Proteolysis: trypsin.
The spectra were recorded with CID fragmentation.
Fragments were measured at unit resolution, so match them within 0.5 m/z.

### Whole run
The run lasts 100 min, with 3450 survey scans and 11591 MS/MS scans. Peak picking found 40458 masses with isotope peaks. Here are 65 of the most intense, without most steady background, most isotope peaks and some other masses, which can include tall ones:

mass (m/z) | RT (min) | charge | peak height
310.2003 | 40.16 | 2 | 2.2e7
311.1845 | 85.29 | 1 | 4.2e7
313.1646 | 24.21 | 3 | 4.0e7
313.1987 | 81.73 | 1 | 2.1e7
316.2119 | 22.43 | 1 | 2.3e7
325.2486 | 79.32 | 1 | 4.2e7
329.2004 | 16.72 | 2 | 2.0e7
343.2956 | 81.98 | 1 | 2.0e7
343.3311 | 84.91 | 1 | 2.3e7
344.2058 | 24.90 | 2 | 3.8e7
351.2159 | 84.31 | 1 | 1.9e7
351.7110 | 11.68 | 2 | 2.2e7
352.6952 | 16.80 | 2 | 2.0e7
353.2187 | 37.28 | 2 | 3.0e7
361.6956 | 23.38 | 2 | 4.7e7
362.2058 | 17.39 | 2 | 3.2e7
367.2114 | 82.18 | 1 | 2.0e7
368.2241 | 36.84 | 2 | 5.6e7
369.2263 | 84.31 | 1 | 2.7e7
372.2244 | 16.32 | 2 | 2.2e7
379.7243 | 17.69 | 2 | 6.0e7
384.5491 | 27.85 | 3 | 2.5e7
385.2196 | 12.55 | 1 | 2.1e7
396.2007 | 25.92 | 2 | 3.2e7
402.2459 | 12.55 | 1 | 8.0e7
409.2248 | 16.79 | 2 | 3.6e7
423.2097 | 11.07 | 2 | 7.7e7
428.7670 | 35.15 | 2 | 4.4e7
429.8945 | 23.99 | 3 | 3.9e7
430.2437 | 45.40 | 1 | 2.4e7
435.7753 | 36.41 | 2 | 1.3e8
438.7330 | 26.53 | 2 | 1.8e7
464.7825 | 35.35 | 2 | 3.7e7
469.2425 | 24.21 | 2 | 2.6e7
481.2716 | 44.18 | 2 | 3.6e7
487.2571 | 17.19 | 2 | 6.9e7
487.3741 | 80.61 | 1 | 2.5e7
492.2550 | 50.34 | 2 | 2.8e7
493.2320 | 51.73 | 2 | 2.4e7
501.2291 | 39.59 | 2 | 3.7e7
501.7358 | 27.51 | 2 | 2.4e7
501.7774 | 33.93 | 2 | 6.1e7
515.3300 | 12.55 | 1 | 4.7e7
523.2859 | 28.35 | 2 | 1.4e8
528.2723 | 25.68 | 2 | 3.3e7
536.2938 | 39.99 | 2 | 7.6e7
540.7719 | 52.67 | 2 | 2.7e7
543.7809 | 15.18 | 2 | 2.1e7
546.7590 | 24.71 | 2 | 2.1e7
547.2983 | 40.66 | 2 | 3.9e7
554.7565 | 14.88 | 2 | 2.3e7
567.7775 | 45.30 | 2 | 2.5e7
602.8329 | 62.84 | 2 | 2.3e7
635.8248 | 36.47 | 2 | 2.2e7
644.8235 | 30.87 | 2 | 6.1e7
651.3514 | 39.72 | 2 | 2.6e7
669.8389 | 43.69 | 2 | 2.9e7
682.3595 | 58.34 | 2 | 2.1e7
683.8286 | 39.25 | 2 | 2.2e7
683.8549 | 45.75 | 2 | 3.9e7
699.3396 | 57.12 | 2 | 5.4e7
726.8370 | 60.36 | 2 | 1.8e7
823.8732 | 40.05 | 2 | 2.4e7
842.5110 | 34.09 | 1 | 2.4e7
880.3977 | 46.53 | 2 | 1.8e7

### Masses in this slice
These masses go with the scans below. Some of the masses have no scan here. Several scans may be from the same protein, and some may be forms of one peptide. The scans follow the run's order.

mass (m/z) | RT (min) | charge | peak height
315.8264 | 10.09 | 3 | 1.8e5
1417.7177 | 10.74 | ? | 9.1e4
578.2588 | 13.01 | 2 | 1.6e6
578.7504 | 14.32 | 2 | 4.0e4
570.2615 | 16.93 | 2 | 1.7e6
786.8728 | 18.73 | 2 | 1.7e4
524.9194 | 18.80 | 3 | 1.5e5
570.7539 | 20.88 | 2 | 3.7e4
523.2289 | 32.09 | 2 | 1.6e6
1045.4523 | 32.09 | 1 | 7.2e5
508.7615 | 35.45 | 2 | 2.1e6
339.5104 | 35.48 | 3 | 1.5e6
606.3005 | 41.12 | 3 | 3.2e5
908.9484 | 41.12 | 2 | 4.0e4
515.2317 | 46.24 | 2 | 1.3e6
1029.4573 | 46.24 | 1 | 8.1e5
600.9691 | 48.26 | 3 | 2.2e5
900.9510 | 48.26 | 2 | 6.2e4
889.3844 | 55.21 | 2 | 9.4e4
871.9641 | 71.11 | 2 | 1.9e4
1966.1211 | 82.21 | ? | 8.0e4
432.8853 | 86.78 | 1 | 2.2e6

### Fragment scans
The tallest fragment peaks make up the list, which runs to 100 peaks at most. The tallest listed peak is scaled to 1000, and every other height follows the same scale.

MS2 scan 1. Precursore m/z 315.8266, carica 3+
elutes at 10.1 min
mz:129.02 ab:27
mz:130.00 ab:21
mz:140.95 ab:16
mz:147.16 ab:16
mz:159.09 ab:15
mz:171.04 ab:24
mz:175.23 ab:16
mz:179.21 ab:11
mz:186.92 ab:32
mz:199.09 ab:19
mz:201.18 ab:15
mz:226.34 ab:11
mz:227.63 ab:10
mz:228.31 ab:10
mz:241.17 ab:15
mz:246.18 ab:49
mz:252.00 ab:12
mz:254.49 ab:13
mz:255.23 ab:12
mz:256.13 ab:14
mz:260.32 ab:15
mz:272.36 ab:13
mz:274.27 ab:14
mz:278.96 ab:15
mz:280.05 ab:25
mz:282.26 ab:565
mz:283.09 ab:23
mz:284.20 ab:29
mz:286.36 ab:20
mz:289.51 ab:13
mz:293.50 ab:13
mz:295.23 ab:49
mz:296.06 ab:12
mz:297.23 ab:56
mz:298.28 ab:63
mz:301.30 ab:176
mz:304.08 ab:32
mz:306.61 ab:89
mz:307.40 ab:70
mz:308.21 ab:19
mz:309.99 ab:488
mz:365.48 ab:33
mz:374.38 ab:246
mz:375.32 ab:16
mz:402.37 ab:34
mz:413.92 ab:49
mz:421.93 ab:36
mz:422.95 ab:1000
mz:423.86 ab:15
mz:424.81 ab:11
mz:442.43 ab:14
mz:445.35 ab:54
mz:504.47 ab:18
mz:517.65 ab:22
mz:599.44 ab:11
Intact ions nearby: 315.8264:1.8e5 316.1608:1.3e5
Peak annotations:
- y7(2+), 422.95
- y7(3+), 282.26
- precursor-H2O(3+), 309.99
- y6(2+), 374.38
- y2, 246.18
- a2, 171.04
Candidate peptides:
#1 TPDKEEAR (99%)
From: Aconitate hydratase (SAMN02745229_03088, A0A1M6B4F6, Butyrivibrio fibrisolvens)

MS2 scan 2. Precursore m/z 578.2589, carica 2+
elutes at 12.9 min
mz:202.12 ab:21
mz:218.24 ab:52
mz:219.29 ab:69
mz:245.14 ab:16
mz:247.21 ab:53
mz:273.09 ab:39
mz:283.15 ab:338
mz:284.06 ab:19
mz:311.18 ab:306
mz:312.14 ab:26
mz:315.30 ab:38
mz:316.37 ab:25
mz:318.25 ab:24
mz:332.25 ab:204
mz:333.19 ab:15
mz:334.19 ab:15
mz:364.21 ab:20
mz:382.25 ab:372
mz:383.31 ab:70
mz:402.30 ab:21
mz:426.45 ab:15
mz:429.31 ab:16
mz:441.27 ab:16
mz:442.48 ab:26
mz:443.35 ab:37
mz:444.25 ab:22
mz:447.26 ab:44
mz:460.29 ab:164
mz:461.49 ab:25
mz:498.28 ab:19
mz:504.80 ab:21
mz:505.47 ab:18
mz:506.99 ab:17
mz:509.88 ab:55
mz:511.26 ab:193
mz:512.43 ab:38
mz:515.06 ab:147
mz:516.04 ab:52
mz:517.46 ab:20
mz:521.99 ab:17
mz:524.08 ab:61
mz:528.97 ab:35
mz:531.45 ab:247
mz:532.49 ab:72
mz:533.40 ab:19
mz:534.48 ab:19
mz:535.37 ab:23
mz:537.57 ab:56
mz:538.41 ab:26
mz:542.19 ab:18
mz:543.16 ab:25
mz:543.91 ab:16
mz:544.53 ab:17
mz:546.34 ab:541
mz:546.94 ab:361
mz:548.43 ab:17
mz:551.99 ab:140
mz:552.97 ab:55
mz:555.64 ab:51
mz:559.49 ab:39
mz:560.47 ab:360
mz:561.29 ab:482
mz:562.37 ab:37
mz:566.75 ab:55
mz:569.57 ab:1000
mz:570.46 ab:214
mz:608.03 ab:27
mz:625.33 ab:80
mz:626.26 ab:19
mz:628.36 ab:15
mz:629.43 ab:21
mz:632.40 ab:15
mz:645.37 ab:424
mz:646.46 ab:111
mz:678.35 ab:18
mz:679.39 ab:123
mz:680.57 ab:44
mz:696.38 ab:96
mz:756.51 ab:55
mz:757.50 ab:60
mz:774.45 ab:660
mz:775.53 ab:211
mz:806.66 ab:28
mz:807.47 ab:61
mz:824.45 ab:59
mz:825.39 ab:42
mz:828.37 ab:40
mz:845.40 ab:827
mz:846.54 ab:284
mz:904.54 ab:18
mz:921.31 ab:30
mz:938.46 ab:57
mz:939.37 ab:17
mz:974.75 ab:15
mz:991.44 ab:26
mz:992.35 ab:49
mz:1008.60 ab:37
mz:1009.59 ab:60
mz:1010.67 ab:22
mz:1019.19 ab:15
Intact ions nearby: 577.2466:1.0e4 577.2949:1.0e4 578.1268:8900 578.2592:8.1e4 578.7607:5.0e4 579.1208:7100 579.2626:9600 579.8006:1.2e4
Peak annotations:
- precursor-H2O(2+), 569.57
- y8, 845.40
- y7, 774.45
- y6, 645.37
- b3, 382.25
- a2, 283.15
- b2, 311.18
- y8 M+1, 846.54
- y5, 531.45
- y7 M+1, 775.53
- y3, 332.25
- b4, 511.26
- y4, 460.29
- b6-NH3, 679.39
- y6 M+1, 646.46
- b6, 696.38
- b5, 625.33
- y5 M+1, 532.49
- b3 M+1, 383.31
- b7-NH3, 807.47
- y7-NH3, 757.50
- b9, 1009.59
- b7, 824.45
- b8, 938.46
- y7-H2O, 756.51
- y2, 218.24
- b6-NH3 M+1, 680.57
- b4 M+1, 512.43
- y4-NH3, 443.35
- y9, 1008.60
- b9 M+1, 1010.67
- b3-H2O, 364.21
- b5 M+1, 626.26
- b8 M+1, 939.37
Candidate peptides:
#1 M[Oxidation]YAENAQNAK (99%)
From: Pyruvate:ferredoxin oxidoreductase (SAMN02745229_01393, A0A1M5XY24, Butyrivibrio fibrisolvens)

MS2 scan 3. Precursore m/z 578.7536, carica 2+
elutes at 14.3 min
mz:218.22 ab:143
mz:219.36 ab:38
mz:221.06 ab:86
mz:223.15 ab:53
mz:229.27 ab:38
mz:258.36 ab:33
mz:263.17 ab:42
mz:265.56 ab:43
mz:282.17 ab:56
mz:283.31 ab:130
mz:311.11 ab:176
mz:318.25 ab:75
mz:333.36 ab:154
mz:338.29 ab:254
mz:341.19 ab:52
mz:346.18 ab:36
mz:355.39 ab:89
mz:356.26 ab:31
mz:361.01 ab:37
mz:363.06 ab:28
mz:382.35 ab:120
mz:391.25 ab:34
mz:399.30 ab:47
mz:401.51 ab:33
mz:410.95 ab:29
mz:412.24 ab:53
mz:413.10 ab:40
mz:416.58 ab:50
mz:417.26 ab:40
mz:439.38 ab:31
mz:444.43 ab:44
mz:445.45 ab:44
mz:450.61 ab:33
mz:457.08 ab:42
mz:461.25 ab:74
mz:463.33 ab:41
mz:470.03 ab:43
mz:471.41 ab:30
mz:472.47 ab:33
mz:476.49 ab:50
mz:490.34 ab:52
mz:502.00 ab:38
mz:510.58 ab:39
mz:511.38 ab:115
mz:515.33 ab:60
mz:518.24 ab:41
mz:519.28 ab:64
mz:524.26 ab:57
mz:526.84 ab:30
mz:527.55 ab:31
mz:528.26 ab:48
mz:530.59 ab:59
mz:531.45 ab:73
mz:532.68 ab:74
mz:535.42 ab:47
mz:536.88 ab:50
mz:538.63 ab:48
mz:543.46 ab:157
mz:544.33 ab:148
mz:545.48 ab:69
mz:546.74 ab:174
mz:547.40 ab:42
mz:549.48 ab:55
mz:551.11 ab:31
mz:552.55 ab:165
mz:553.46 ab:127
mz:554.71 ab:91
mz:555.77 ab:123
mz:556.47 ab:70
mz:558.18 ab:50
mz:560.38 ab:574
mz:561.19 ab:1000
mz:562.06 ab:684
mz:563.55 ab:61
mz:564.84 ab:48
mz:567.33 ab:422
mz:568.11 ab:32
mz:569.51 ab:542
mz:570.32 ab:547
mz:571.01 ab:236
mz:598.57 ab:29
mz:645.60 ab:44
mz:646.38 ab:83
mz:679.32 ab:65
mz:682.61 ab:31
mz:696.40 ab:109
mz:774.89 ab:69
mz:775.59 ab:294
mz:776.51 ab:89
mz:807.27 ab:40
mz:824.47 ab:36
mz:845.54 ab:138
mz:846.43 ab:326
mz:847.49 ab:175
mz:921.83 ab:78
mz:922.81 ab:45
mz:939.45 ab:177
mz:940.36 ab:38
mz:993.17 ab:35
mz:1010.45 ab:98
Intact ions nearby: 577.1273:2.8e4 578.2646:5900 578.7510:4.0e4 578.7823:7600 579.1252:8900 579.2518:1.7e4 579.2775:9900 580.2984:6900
Against scan 2, this peptide measures about 0.99 Da heavier. The peaks in common include that scan's b2, b3, b4, b6, b7 and y2.
Peak annotations:
- precursor-H2O(2+), 569.51
- y8, 846.43
- y7, 775.59
- b8, 939.45
- b2, 311.11
- y8 M+1, 847.49
- y3, 333.36
- y2, 218.22
- a2, 283.31
- b3, 382.35
- b4, 511.38
- b6, 696.40
- b9, 1010.45
- y7 M+1, 776.51
- y6, 646.38
- y4, 461.25
- b6-NH3, 679.32
- b8 M+1, 940.36
- b7, 824.47
Candidate peptides:
#1 M[Oxidation]YAENAQN[Deamidated]AK (98%)
From: Pyruvate:ferredoxin oxidoreductase (SAMN02745229_01393, A0A1M5XY24, Butyrivibrio fibrisolvens)

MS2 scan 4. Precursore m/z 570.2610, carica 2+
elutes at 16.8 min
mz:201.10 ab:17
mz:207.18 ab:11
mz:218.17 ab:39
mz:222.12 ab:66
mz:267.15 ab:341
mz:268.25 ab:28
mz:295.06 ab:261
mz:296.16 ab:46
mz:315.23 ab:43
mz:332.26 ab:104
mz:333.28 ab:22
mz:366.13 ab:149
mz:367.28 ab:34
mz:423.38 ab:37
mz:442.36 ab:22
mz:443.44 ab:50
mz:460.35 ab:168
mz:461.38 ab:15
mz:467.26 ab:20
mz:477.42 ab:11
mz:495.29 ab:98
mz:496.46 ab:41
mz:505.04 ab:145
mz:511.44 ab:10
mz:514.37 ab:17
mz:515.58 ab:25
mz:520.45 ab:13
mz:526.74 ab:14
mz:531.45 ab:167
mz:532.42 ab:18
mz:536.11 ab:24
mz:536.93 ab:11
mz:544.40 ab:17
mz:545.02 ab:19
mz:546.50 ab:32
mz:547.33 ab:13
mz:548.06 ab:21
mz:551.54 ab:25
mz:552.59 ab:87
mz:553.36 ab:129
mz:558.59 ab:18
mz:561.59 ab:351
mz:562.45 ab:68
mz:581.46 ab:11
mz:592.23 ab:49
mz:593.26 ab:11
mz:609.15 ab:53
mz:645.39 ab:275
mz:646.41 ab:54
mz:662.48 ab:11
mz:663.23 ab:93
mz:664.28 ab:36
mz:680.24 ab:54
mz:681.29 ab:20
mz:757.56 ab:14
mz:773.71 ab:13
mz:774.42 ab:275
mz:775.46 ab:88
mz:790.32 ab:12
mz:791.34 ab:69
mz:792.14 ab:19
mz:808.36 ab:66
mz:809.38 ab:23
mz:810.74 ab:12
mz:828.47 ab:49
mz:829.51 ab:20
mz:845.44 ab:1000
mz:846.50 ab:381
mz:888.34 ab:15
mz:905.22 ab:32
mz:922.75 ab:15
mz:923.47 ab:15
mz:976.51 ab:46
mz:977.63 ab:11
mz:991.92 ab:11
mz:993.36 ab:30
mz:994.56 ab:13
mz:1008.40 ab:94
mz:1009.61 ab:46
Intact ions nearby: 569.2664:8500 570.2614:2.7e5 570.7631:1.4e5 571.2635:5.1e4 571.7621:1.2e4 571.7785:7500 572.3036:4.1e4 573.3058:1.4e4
Compared with scan 2, this peptide measures about 16.00 Da lighter. The peaks in common include that scan's y2, y3, y4, y5, y6, y7, y8 and y9. Shifted by that mass: that scan's b2 to 295.06, b3 to 366.13, b4 to 495.29, b5 to 609.15, b6 to 680.24.
Peak annotations:
- y8, 845.44
- y8 M+1, 846.50
- precursor-H2O(2+), 561.59
- a2, 267.15
- y6, 645.39
- y7, 774.42
- b2, 295.06
- y4, 460.35
- y5, 531.45
- b3, 366.13
- y9(2+), 505.04
- y3, 332.26
- b4, 495.29
- y9, 1008.40
- b6-NH3, 663.23
- y7 M+1, 775.46
- b7-NH3, 791.34
- b7, 808.36
- y6 M+1, 646.41
- b6, 680.24
- b5, 609.15
- b5-NH3, 592.23
- y8-NH3, 828.47
- b9-NH3, 976.51
- y3-NH3, 315.23
- b4 M+1, 496.46
- y2, 218.17
- y8(2+), 423.38
- b6-NH3 M+1, 664.28
- b3 M+1, 367.28
- b9, 993.36
- b7 M+1, 809.38
- y4-H2O, 442.36
- a4, 467.26
- b6 M+1, 681.29
- y8-NH3 M+1, 829.51
- y5 M+1, 532.42
- y4 M+1, 461.38
- b5-NH3 M+1, 593.26
- b9-NH3 M+1, 977.63
Candidate peptides:
#1 MYAENAQNAK (99%)
From: Pyruvate:ferredoxin oxidoreductase (SAMN02745229_01393, A0A1M5XY24, Butyrivibrio fibrisolvens)

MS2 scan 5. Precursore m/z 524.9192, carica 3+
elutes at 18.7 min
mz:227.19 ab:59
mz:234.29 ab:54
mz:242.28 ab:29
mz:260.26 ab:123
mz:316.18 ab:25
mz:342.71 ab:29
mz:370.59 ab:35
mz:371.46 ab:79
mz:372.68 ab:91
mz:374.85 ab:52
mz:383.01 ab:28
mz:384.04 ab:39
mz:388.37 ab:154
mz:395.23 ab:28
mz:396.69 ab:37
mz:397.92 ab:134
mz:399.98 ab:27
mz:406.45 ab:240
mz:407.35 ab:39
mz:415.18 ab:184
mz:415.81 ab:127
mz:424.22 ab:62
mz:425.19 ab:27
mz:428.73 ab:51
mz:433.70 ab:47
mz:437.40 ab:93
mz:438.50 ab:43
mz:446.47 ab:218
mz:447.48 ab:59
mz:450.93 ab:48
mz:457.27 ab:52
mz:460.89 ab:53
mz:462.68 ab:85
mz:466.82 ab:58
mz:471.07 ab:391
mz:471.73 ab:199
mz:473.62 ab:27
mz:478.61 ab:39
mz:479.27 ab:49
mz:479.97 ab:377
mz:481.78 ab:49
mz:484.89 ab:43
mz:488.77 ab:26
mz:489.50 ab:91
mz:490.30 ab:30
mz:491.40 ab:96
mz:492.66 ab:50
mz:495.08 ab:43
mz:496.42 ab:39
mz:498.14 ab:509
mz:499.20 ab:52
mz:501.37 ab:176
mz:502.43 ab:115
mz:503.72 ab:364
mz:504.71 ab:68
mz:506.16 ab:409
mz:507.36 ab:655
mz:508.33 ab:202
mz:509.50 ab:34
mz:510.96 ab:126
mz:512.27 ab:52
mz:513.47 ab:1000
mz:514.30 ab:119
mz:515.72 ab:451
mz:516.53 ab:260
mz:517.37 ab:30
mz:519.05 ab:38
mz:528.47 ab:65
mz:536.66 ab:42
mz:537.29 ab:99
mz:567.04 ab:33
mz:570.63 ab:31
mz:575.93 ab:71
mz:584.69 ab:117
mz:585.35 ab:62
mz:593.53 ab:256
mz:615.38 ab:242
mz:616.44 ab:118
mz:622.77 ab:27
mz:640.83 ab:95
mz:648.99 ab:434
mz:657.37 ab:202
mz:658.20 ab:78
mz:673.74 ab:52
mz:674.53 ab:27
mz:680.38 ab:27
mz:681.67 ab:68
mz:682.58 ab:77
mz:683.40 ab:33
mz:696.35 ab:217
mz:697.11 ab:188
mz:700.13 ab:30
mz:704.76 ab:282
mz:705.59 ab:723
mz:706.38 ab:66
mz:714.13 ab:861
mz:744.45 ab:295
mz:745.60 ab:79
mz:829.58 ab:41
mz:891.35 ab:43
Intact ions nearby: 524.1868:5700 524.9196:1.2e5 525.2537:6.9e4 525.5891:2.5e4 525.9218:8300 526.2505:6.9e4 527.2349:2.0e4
Peak annotations:
- b13(2+), 714.13
- b9(2+), 479.97
- y8(2+), 503.72
- y6, 744.45
- b11(2+), 593.53
- y5, 615.38
- y7(2+), 446.47
- b12(2+), 657.37
- b8(2+), 415.18
- y4, 501.37
- y3, 388.37
- y2, 260.26
- y5 M+1, 616.44
- y7-H2O(2+), 437.40
- y6 M+1, 745.60
- b4, 424.22
Candidate peptides:
#1 AHNTSGNM[Oxidation]ENLQIK (99%)
From: Aconitate hydratase (SAMN02745229_03088, A0A1M6B4F6, Butyrivibrio fibrisolvens)

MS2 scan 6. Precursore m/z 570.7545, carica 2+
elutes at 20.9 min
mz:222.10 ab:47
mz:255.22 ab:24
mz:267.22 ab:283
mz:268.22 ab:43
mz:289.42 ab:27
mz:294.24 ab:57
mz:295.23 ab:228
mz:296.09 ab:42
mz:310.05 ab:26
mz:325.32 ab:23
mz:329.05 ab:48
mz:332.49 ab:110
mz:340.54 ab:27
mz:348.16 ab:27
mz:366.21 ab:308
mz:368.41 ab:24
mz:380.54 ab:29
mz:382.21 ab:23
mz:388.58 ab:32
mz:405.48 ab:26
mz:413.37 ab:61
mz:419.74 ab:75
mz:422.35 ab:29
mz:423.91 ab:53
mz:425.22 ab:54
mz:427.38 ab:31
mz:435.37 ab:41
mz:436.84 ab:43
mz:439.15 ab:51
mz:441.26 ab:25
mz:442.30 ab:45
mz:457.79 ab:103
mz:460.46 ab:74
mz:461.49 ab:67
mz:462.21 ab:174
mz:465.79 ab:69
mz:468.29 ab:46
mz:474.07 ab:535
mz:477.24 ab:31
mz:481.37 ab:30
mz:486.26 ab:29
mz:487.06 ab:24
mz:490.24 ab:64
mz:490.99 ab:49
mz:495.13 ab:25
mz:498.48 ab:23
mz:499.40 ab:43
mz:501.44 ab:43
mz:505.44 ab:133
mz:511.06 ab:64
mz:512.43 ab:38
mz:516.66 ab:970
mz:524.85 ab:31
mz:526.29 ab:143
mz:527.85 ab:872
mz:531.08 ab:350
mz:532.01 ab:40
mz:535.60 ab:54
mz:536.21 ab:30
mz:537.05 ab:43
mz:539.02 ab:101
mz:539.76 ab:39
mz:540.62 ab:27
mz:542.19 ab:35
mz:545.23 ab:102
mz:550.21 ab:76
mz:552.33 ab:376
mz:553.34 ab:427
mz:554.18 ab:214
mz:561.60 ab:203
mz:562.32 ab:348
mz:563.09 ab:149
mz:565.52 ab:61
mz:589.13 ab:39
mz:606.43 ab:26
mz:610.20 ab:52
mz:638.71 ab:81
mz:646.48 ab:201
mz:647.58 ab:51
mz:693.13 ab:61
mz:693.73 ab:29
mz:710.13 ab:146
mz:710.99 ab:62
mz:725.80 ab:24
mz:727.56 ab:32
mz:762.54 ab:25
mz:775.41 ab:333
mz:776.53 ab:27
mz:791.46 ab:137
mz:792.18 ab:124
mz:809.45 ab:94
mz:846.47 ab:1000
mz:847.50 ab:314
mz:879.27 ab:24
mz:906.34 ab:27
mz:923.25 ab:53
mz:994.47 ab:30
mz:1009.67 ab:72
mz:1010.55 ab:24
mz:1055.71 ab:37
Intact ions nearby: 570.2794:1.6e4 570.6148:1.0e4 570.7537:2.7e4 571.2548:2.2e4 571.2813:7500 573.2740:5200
Relative to scan 4, the neutral mass is about 0.99 Da heavier. Shared peaks include scan 4's b2, b3, b4, y3, y4, y5 and y9(2+).
Peak annotations:
- y8, 846.47
- y5, 531.08
- y7, 775.41
- y8 M+1, 847.50
- b3, 366.21
- a2, 267.22
- b2, 295.23
- precursor-H2O(2+), 561.60
- y6, 646.48
- b7-H2O, 791.46
- y9(2+), 505.44
- y3, 332.49
- b7, 809.45
- y4, 460.46
- y9, 1009.67
- b5, 610.20
- y6 M+1, 647.58
- y5 M+1, 532.01
- b4-H2O, 477.24
- b9, 994.47
- y7 M+1, 776.53
- b3-H2O, 348.16
- b4, 495.13
- y9 M+1, 1010.55
Candidate peptides:
#1 MYAEN[Deamidated]AQNAK (99%)
From: Pyruvate:ferredoxin oxidoreductase (SAMN02745229_01393, A0A1M5XY24, Butyrivibrio fibrisolvens)

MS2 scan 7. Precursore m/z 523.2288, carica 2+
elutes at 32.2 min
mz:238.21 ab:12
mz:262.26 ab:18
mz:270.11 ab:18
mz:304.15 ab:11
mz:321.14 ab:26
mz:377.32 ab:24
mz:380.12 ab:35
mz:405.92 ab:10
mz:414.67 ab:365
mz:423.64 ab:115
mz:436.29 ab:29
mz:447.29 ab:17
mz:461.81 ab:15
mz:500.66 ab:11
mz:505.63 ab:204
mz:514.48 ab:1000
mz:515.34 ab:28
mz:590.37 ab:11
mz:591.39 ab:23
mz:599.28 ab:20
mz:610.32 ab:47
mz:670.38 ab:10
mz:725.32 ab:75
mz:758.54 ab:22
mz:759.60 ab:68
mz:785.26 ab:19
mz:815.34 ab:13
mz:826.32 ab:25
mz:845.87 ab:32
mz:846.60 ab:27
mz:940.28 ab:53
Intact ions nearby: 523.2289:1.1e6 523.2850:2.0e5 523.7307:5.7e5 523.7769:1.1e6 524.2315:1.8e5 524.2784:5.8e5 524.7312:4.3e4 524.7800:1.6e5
Peak annotations:
- precursor-H2O(2+), 514.48
- b6, 725.32
- b8, 940.28
- b5, 610.32
- y4, 436.29
- y3, 321.14
- b7, 826.32
- y5, 599.28
- b4, 447.29
- y7-H2O, 815.34
Candidate peptides:
#1 LVSM[Oxidation]YDTNS (99%)
From: Pyruvate:ferredoxin oxidoreductase (SAMN02745229_01393, A0A1M5XY24, Butyrivibrio fibrisolvens)

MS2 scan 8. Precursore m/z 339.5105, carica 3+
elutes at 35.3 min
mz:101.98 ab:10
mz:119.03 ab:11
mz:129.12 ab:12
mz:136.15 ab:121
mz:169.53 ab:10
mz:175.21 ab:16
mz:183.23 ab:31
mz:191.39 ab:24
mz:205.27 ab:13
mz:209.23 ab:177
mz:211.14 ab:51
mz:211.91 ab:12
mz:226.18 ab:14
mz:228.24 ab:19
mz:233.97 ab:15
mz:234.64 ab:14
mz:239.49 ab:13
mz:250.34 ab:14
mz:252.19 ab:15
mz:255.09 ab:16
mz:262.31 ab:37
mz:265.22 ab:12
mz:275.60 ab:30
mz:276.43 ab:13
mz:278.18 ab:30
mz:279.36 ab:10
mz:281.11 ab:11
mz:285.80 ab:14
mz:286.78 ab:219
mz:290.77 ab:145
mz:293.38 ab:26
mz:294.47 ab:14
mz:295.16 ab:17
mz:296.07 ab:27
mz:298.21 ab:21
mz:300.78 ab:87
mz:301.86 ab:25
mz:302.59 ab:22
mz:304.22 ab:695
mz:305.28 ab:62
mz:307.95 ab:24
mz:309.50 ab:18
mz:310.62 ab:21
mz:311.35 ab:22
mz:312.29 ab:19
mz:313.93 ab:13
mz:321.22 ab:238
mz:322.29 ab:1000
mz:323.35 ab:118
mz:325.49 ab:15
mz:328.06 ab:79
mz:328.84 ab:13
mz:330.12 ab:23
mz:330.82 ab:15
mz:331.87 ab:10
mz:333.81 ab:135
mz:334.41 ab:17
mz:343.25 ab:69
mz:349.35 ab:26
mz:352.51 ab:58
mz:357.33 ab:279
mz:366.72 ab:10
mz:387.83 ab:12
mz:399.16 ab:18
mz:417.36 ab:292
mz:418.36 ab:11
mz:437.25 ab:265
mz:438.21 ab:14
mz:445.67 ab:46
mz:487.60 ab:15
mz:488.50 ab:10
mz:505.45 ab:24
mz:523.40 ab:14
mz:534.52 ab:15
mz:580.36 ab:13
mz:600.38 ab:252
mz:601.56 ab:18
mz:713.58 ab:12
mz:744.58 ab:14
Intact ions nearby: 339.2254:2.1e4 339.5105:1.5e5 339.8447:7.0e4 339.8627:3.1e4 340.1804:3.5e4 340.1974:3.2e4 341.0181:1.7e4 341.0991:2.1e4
Peak annotations:
- y2, 304.22
- y3, 417.36
- b6(2+), 357.33
- b4, 437.25
- b5, 600.38
- y3(2+), 209.23
- y4(2+), 290.77
- precursor-H2O(3+), 333.81
- immonium Y, 136.15
- b5(2+), 300.78
- b5 M+1, 601.56
- b4 M+1, 438.21
- y3 M+1, 418.36
Candidate peptides:
#1 DHLAYLER (90%)
From: Pyruvate:ferredoxin oxidoreductase (SAMN02745229_01393, A0A1M5XY24, Butyrivibrio fibrisolvens)

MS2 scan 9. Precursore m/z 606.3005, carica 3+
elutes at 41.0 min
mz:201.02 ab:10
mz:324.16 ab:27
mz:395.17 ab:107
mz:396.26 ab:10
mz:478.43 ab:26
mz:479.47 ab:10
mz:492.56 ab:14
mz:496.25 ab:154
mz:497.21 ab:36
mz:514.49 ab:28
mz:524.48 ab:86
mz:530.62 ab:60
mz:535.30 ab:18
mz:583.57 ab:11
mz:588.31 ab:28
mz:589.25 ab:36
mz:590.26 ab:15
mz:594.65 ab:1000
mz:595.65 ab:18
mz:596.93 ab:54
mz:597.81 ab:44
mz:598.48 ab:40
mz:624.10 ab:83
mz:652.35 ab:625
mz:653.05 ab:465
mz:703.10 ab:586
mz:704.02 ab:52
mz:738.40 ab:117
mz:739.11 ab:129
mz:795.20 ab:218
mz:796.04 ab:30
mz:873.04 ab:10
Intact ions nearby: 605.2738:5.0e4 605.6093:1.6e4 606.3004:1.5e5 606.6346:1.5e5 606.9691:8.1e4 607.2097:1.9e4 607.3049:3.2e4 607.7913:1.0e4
Peak annotations:
- y13(2+), 652.35
- y14(2+) or b15(2+), 703.10
- y16(2+), 795.20
- b5-H2O, 496.25
- y15(2+), 738.40
- y3-H2O or b4-H2O, 395.17
- y16-H2O(3+), 524.48
- y12(2+), 624.10
- b5-H2O M+1, 497.21
- b5, 514.49
- b3-H2O, 324.16
Candidate peptides:
#1 EVLATGGGM[Oxidation]ILGSDSHTR (90%)
From: Aconitate hydratase (SAMN02745229_03088, A0A1M6B4F6, Butyrivibrio fibrisolvens)

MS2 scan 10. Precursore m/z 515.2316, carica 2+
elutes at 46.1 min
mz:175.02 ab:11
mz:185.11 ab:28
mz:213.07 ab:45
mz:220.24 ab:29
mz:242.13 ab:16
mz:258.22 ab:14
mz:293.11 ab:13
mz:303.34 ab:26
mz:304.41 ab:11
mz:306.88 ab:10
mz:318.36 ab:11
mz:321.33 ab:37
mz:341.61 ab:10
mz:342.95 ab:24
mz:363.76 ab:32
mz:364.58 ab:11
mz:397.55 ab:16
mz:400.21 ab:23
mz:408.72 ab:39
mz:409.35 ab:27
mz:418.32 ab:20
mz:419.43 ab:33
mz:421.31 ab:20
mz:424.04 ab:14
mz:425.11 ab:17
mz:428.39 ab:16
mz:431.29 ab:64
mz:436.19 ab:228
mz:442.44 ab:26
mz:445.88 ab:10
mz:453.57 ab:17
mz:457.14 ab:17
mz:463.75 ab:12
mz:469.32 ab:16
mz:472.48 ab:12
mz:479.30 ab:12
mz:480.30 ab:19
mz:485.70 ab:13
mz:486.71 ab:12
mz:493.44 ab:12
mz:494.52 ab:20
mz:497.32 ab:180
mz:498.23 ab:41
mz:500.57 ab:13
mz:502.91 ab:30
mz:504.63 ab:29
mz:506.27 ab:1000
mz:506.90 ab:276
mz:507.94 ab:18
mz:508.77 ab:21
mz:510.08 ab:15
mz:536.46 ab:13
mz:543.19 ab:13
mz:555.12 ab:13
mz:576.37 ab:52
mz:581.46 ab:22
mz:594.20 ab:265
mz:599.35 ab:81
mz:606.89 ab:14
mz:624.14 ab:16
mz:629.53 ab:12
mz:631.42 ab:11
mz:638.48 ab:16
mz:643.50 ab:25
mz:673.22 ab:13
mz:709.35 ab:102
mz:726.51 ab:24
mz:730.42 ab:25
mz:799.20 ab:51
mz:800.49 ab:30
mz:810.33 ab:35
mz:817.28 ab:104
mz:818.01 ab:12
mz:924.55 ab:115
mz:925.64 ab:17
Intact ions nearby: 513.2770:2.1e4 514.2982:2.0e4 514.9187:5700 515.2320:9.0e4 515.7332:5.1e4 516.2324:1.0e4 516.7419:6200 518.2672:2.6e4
Relative to scan 7, the neutral mass is about 15.99 Da lighter. Shared peaks include scan 7's y3, y4 and y5. Shifted by that mass: that scan's b4 to 431.29, b5 to 594.20, b6 to 709.35, b7 to 810.33, b8 to 924.55.
Peak annotations:
- precursor-H2O(2+), 506.27
- b5, 594.20
- y4, 436.19
- b8, 924.55
- y7, 817.28
- b6, 709.35
- y5, 599.35
- b4, 431.29
- b5-H2O, 576.37
- y7-H2O, 799.20
- b2, 213.07
- y3, 321.33
- b7, 810.33
- y2, 220.24
- a2, 185.11
- y6, 730.42
- b8 M+1, 925.64
Candidate peptides:
#1 LVSMYDTNS (99%)
From: Pyruvate:ferredoxin oxidoreductase (SAMN02745229_01393, A0A1M5XY24, Butyrivibrio fibrisolvens)

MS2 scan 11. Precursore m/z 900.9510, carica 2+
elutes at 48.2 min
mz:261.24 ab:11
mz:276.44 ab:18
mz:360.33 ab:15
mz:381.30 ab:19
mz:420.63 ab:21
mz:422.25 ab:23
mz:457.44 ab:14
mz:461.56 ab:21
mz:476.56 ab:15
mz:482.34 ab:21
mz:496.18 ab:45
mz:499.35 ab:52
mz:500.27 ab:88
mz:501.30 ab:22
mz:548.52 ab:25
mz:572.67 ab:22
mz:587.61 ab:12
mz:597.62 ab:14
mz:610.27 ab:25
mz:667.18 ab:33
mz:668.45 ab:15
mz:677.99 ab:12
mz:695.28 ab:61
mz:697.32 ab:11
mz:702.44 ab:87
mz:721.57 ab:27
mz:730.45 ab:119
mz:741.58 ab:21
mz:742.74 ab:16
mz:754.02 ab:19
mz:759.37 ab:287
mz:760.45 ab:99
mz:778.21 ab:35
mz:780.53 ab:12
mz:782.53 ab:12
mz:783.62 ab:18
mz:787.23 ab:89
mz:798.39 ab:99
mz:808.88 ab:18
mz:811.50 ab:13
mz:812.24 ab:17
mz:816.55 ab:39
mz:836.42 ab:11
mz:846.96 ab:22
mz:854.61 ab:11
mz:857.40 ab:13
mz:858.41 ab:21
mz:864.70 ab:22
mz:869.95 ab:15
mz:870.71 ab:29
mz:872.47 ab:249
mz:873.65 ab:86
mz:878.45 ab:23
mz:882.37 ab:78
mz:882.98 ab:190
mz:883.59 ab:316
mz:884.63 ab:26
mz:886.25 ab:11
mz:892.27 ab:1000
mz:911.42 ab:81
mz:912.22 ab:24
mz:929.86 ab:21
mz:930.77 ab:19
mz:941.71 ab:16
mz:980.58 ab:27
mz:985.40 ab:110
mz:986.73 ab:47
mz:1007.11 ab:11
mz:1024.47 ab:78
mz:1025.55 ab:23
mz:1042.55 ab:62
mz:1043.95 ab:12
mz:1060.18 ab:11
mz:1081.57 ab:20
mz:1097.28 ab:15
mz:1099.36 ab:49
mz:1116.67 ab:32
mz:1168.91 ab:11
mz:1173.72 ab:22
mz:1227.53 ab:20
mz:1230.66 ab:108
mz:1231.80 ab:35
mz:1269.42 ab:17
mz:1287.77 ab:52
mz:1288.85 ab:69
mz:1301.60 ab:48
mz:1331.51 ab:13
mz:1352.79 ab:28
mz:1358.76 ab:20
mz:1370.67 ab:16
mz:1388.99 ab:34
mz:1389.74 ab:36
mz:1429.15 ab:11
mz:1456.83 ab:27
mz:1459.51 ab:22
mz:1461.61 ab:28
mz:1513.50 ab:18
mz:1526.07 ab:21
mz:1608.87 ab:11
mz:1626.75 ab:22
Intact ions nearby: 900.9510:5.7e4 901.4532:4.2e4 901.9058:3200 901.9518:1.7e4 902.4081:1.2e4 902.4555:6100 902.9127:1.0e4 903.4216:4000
Peak annotations:
- precursor-H2O(2+), 892.27
- y7, 759.37
- y8, 872.47
- y15(2+), 730.45
- y9, 985.40
- y12, 1230.66
- b9-H2O, 798.39
- y7 M+1, 760.45
- y16(2+), 787.23
- y4, 500.27
- y6, 702.44
- y8 M+1, 873.65
- b10-H2O, 911.42
- b11-H2O, 1024.47
- b11, 1042.55
- y13, 1287.77
- b14, 1301.60
- b5-H2O, 496.18
- b9, 816.55
- y12 M+1, 1231.80
- y10, 1116.67
- b7-H2O, 610.27
- b10-H2O M+1, 912.22
- b11-H2O M+1, 1025.55
- b17, 1626.75
- y11, 1173.72
- y4 M+1, 501.30
- y4-H2O, 482.34
Candidate peptides:
#1 EVLATGGGMILGSDSHTR (99%)
From: Aconitate hydratase (SAMN02745229_03088, A0A1M6B4F6, Butyrivibrio fibrisolvens)

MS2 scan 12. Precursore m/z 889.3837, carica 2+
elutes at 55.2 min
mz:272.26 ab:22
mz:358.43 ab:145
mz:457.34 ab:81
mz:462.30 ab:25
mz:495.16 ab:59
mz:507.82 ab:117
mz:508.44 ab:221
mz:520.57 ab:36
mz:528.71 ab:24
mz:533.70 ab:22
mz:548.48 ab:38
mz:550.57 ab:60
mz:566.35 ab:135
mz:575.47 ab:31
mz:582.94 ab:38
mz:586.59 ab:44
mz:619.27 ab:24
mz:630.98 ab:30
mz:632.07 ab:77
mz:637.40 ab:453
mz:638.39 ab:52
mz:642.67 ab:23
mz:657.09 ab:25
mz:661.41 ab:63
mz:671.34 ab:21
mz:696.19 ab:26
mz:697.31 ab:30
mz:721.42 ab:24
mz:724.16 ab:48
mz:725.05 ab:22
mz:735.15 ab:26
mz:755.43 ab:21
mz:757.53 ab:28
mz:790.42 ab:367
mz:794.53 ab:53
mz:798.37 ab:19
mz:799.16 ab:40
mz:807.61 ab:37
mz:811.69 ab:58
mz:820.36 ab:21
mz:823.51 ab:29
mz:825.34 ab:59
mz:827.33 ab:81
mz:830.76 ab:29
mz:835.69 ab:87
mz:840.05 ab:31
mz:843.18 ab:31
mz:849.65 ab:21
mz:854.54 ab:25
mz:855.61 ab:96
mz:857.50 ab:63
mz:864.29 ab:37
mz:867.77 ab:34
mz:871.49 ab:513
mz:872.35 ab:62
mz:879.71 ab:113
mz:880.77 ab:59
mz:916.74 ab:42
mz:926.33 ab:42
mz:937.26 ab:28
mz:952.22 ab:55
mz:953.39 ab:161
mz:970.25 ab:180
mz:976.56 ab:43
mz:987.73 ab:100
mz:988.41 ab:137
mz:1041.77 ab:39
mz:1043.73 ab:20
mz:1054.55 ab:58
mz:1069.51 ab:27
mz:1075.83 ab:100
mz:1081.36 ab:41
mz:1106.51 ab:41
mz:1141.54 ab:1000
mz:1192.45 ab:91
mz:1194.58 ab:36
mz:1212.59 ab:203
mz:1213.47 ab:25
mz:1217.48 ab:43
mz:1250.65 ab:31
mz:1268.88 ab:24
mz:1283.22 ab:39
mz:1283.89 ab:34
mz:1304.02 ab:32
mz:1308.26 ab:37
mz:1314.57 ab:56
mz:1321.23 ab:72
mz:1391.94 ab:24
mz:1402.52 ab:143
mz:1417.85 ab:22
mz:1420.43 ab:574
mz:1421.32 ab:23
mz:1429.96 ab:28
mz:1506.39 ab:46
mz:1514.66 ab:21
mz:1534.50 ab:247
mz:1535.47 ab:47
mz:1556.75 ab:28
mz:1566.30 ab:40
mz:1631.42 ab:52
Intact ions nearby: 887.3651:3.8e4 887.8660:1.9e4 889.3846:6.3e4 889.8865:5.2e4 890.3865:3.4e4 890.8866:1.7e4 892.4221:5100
Peak annotations:
- y7, 790.42
- y10, 1212.59
- b8-H2O, 970.25
- y8, 953.39
- b12, 1402.52
- b8, 988.41
- b5, 566.35
- b7, 825.34
- y10-H2O, 1194.58
- b6, 697.31
- y10 M+1, 1213.47
Candidate peptides:
#1 YASDEMQYIVSDDNK (65%)
From: Adenylosuccinate lyase (GKD85_05070, A0A6A8KFB0, Faecalibacterium prausnitzii), if the peptide is right

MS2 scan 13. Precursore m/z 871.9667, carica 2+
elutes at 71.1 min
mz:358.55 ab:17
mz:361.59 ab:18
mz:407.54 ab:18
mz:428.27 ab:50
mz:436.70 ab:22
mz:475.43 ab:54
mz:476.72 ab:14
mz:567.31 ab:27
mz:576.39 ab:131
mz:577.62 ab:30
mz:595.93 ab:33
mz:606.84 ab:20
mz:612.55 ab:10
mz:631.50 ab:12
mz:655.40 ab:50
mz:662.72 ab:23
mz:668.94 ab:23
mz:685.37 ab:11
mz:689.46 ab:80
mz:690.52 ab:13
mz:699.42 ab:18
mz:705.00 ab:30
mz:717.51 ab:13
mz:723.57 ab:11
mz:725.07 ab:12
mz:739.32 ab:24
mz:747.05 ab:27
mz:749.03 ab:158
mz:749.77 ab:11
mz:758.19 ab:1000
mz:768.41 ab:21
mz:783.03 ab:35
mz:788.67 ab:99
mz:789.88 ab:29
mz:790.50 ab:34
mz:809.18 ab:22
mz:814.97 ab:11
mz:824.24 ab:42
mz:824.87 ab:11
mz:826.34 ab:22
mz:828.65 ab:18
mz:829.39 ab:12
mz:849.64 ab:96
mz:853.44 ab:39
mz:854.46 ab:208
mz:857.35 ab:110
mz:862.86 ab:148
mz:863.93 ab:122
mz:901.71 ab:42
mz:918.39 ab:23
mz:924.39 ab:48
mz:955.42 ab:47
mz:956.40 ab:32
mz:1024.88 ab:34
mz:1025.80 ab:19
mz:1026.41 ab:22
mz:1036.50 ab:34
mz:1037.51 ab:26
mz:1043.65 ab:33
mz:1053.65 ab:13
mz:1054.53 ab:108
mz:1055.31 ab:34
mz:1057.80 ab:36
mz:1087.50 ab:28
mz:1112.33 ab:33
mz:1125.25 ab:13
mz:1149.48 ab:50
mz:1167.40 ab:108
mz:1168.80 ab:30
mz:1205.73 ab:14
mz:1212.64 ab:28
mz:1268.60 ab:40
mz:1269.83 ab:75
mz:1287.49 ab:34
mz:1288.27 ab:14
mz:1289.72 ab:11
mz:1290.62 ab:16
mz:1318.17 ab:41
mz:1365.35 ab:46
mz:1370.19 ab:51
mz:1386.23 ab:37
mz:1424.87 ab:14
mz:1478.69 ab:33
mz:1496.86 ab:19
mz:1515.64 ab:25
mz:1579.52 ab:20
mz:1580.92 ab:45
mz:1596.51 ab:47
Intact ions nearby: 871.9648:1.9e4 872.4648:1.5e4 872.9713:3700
Peak annotations:
- y15(2+), 758.19
- y15-H2O(2+), 749.03
- precursor-H2O(2+), 862.86
- y5, 576.39
- b11, 1054.53
- b12, 1167.40
- y7, 788.67
- y6, 689.46
- y4, 475.43
- b12-H2O, 1149.48
- b10, 955.42
- y8, 901.71
- b9-H2O, 824.24
- b13, 1268.60
- b11-H2O, 1036.50
- b15-NH3, 1478.69
- b10 M+1, 956.40
- b11-H2O M+1, 1037.51
- y6 M+1, 690.52
Candidate peptides:
#1 DLPAGSDGELVITNLTK (99%)
From: Phenylacetate-coenzyme A ligase (SAMN02745229_02350, A0A1M5ZK10, Butyrivibrio fibrisolvens)

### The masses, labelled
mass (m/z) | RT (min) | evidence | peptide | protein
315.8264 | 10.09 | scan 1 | TPDKEEAR | Aconitate hydratase (A0A1M6B4F6)
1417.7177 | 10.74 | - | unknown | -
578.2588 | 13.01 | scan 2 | M[Oxidation]YAENAQNAK | Pyruvate:ferredoxin oxidoreductase (A0A1M5XY24)
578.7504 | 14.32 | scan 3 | M[Oxidation]YAENAQN[Deamidated]AK | Pyruvate:ferredoxin oxidoreductase (A0A1M5XY24)
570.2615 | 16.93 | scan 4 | MYAENAQNAK | Pyruvate:ferredoxin oxidoreductase (A0A1M5XY24)
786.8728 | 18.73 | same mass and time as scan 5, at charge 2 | AHNTSGNM[Oxidation]ENLQIK | Aconitate hydratase (A0A1M6B4F6)
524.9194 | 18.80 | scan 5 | AHNTSGNM[Oxidation]ENLQIK | Aconitate hydratase (A0A1M6B4F6)
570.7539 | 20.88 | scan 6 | MYAEN[Deamidated]AQNAK | Pyruvate:ferredoxin oxidoreductase (A0A1M5XY24)
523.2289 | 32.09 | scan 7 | LVSM[Oxidation]YDTNS | Pyruvate:ferredoxin oxidoreductase (A0A1M5XY24)
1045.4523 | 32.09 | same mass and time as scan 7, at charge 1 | LVSM[Oxidation]YDTNS | Pyruvate:ferredoxin oxidoreductase (A0A1M5XY24)
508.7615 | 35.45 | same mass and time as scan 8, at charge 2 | DHLAYLER | Pyruvate:ferredoxin oxidoreductase (A0A1M5XY24)
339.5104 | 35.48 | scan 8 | DHLAYLER | Pyruvate:ferredoxin oxidoreductase (A0A1M5XY24)
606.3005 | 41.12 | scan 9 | EVLATGGGM[Oxidation]ILGSDSHTR | Aconitate hydratase (A0A1M6B4F6)
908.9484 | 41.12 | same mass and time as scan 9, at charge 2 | EVLATGGGM[Oxidation]ILGSDSHTR | Aconitate hydratase (A0A1M6B4F6)
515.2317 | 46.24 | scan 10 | LVSMYDTNS | Pyruvate:ferredoxin oxidoreductase (A0A1M5XY24)
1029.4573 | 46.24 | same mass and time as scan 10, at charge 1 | LVSMYDTNS | Pyruvate:ferredoxin oxidoreductase (A0A1M5XY24)
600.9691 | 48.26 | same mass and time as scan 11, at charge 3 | EVLATGGGMILGSDSHTR | Aconitate hydratase (A0A1M6B4F6)
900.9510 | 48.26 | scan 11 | EVLATGGGMILGSDSHTR | Aconitate hydratase (A0A1M6B4F6)
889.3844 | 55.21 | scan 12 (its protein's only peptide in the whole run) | YASDEMQYIVSDDNK (uncertain) | Adenylosuccinate lyase (A0A6A8KFB0), if the peptide is right (rests on one peptide)
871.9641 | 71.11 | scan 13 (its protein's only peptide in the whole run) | DLPAGSDGELVITNLTK | Phenylacetate-coenzyme A ligase (A0A1M5ZK10) (rests on one peptide)
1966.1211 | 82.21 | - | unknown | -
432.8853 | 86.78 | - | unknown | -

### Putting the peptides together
- Scans 1, 5, 9 and 11: 3 peptides of Aconitate hydratase (SAMN02745229_03088, A0A1M6B4F6, Butyrivibrio fibrisolvens). These scans cover residues 35-42, 53-66 and 145-162 of its 764 residues.
- Scans 2, 3, 4, 6, 7, 8 and 10: 3 peptides of Pyruvate:ferredoxin oxidoreductase (SAMN02745229_01393, A0A1M5XY24, Butyrivibrio fibrisolvens). These scans cover residues 1151-1177 of its 1177 residues.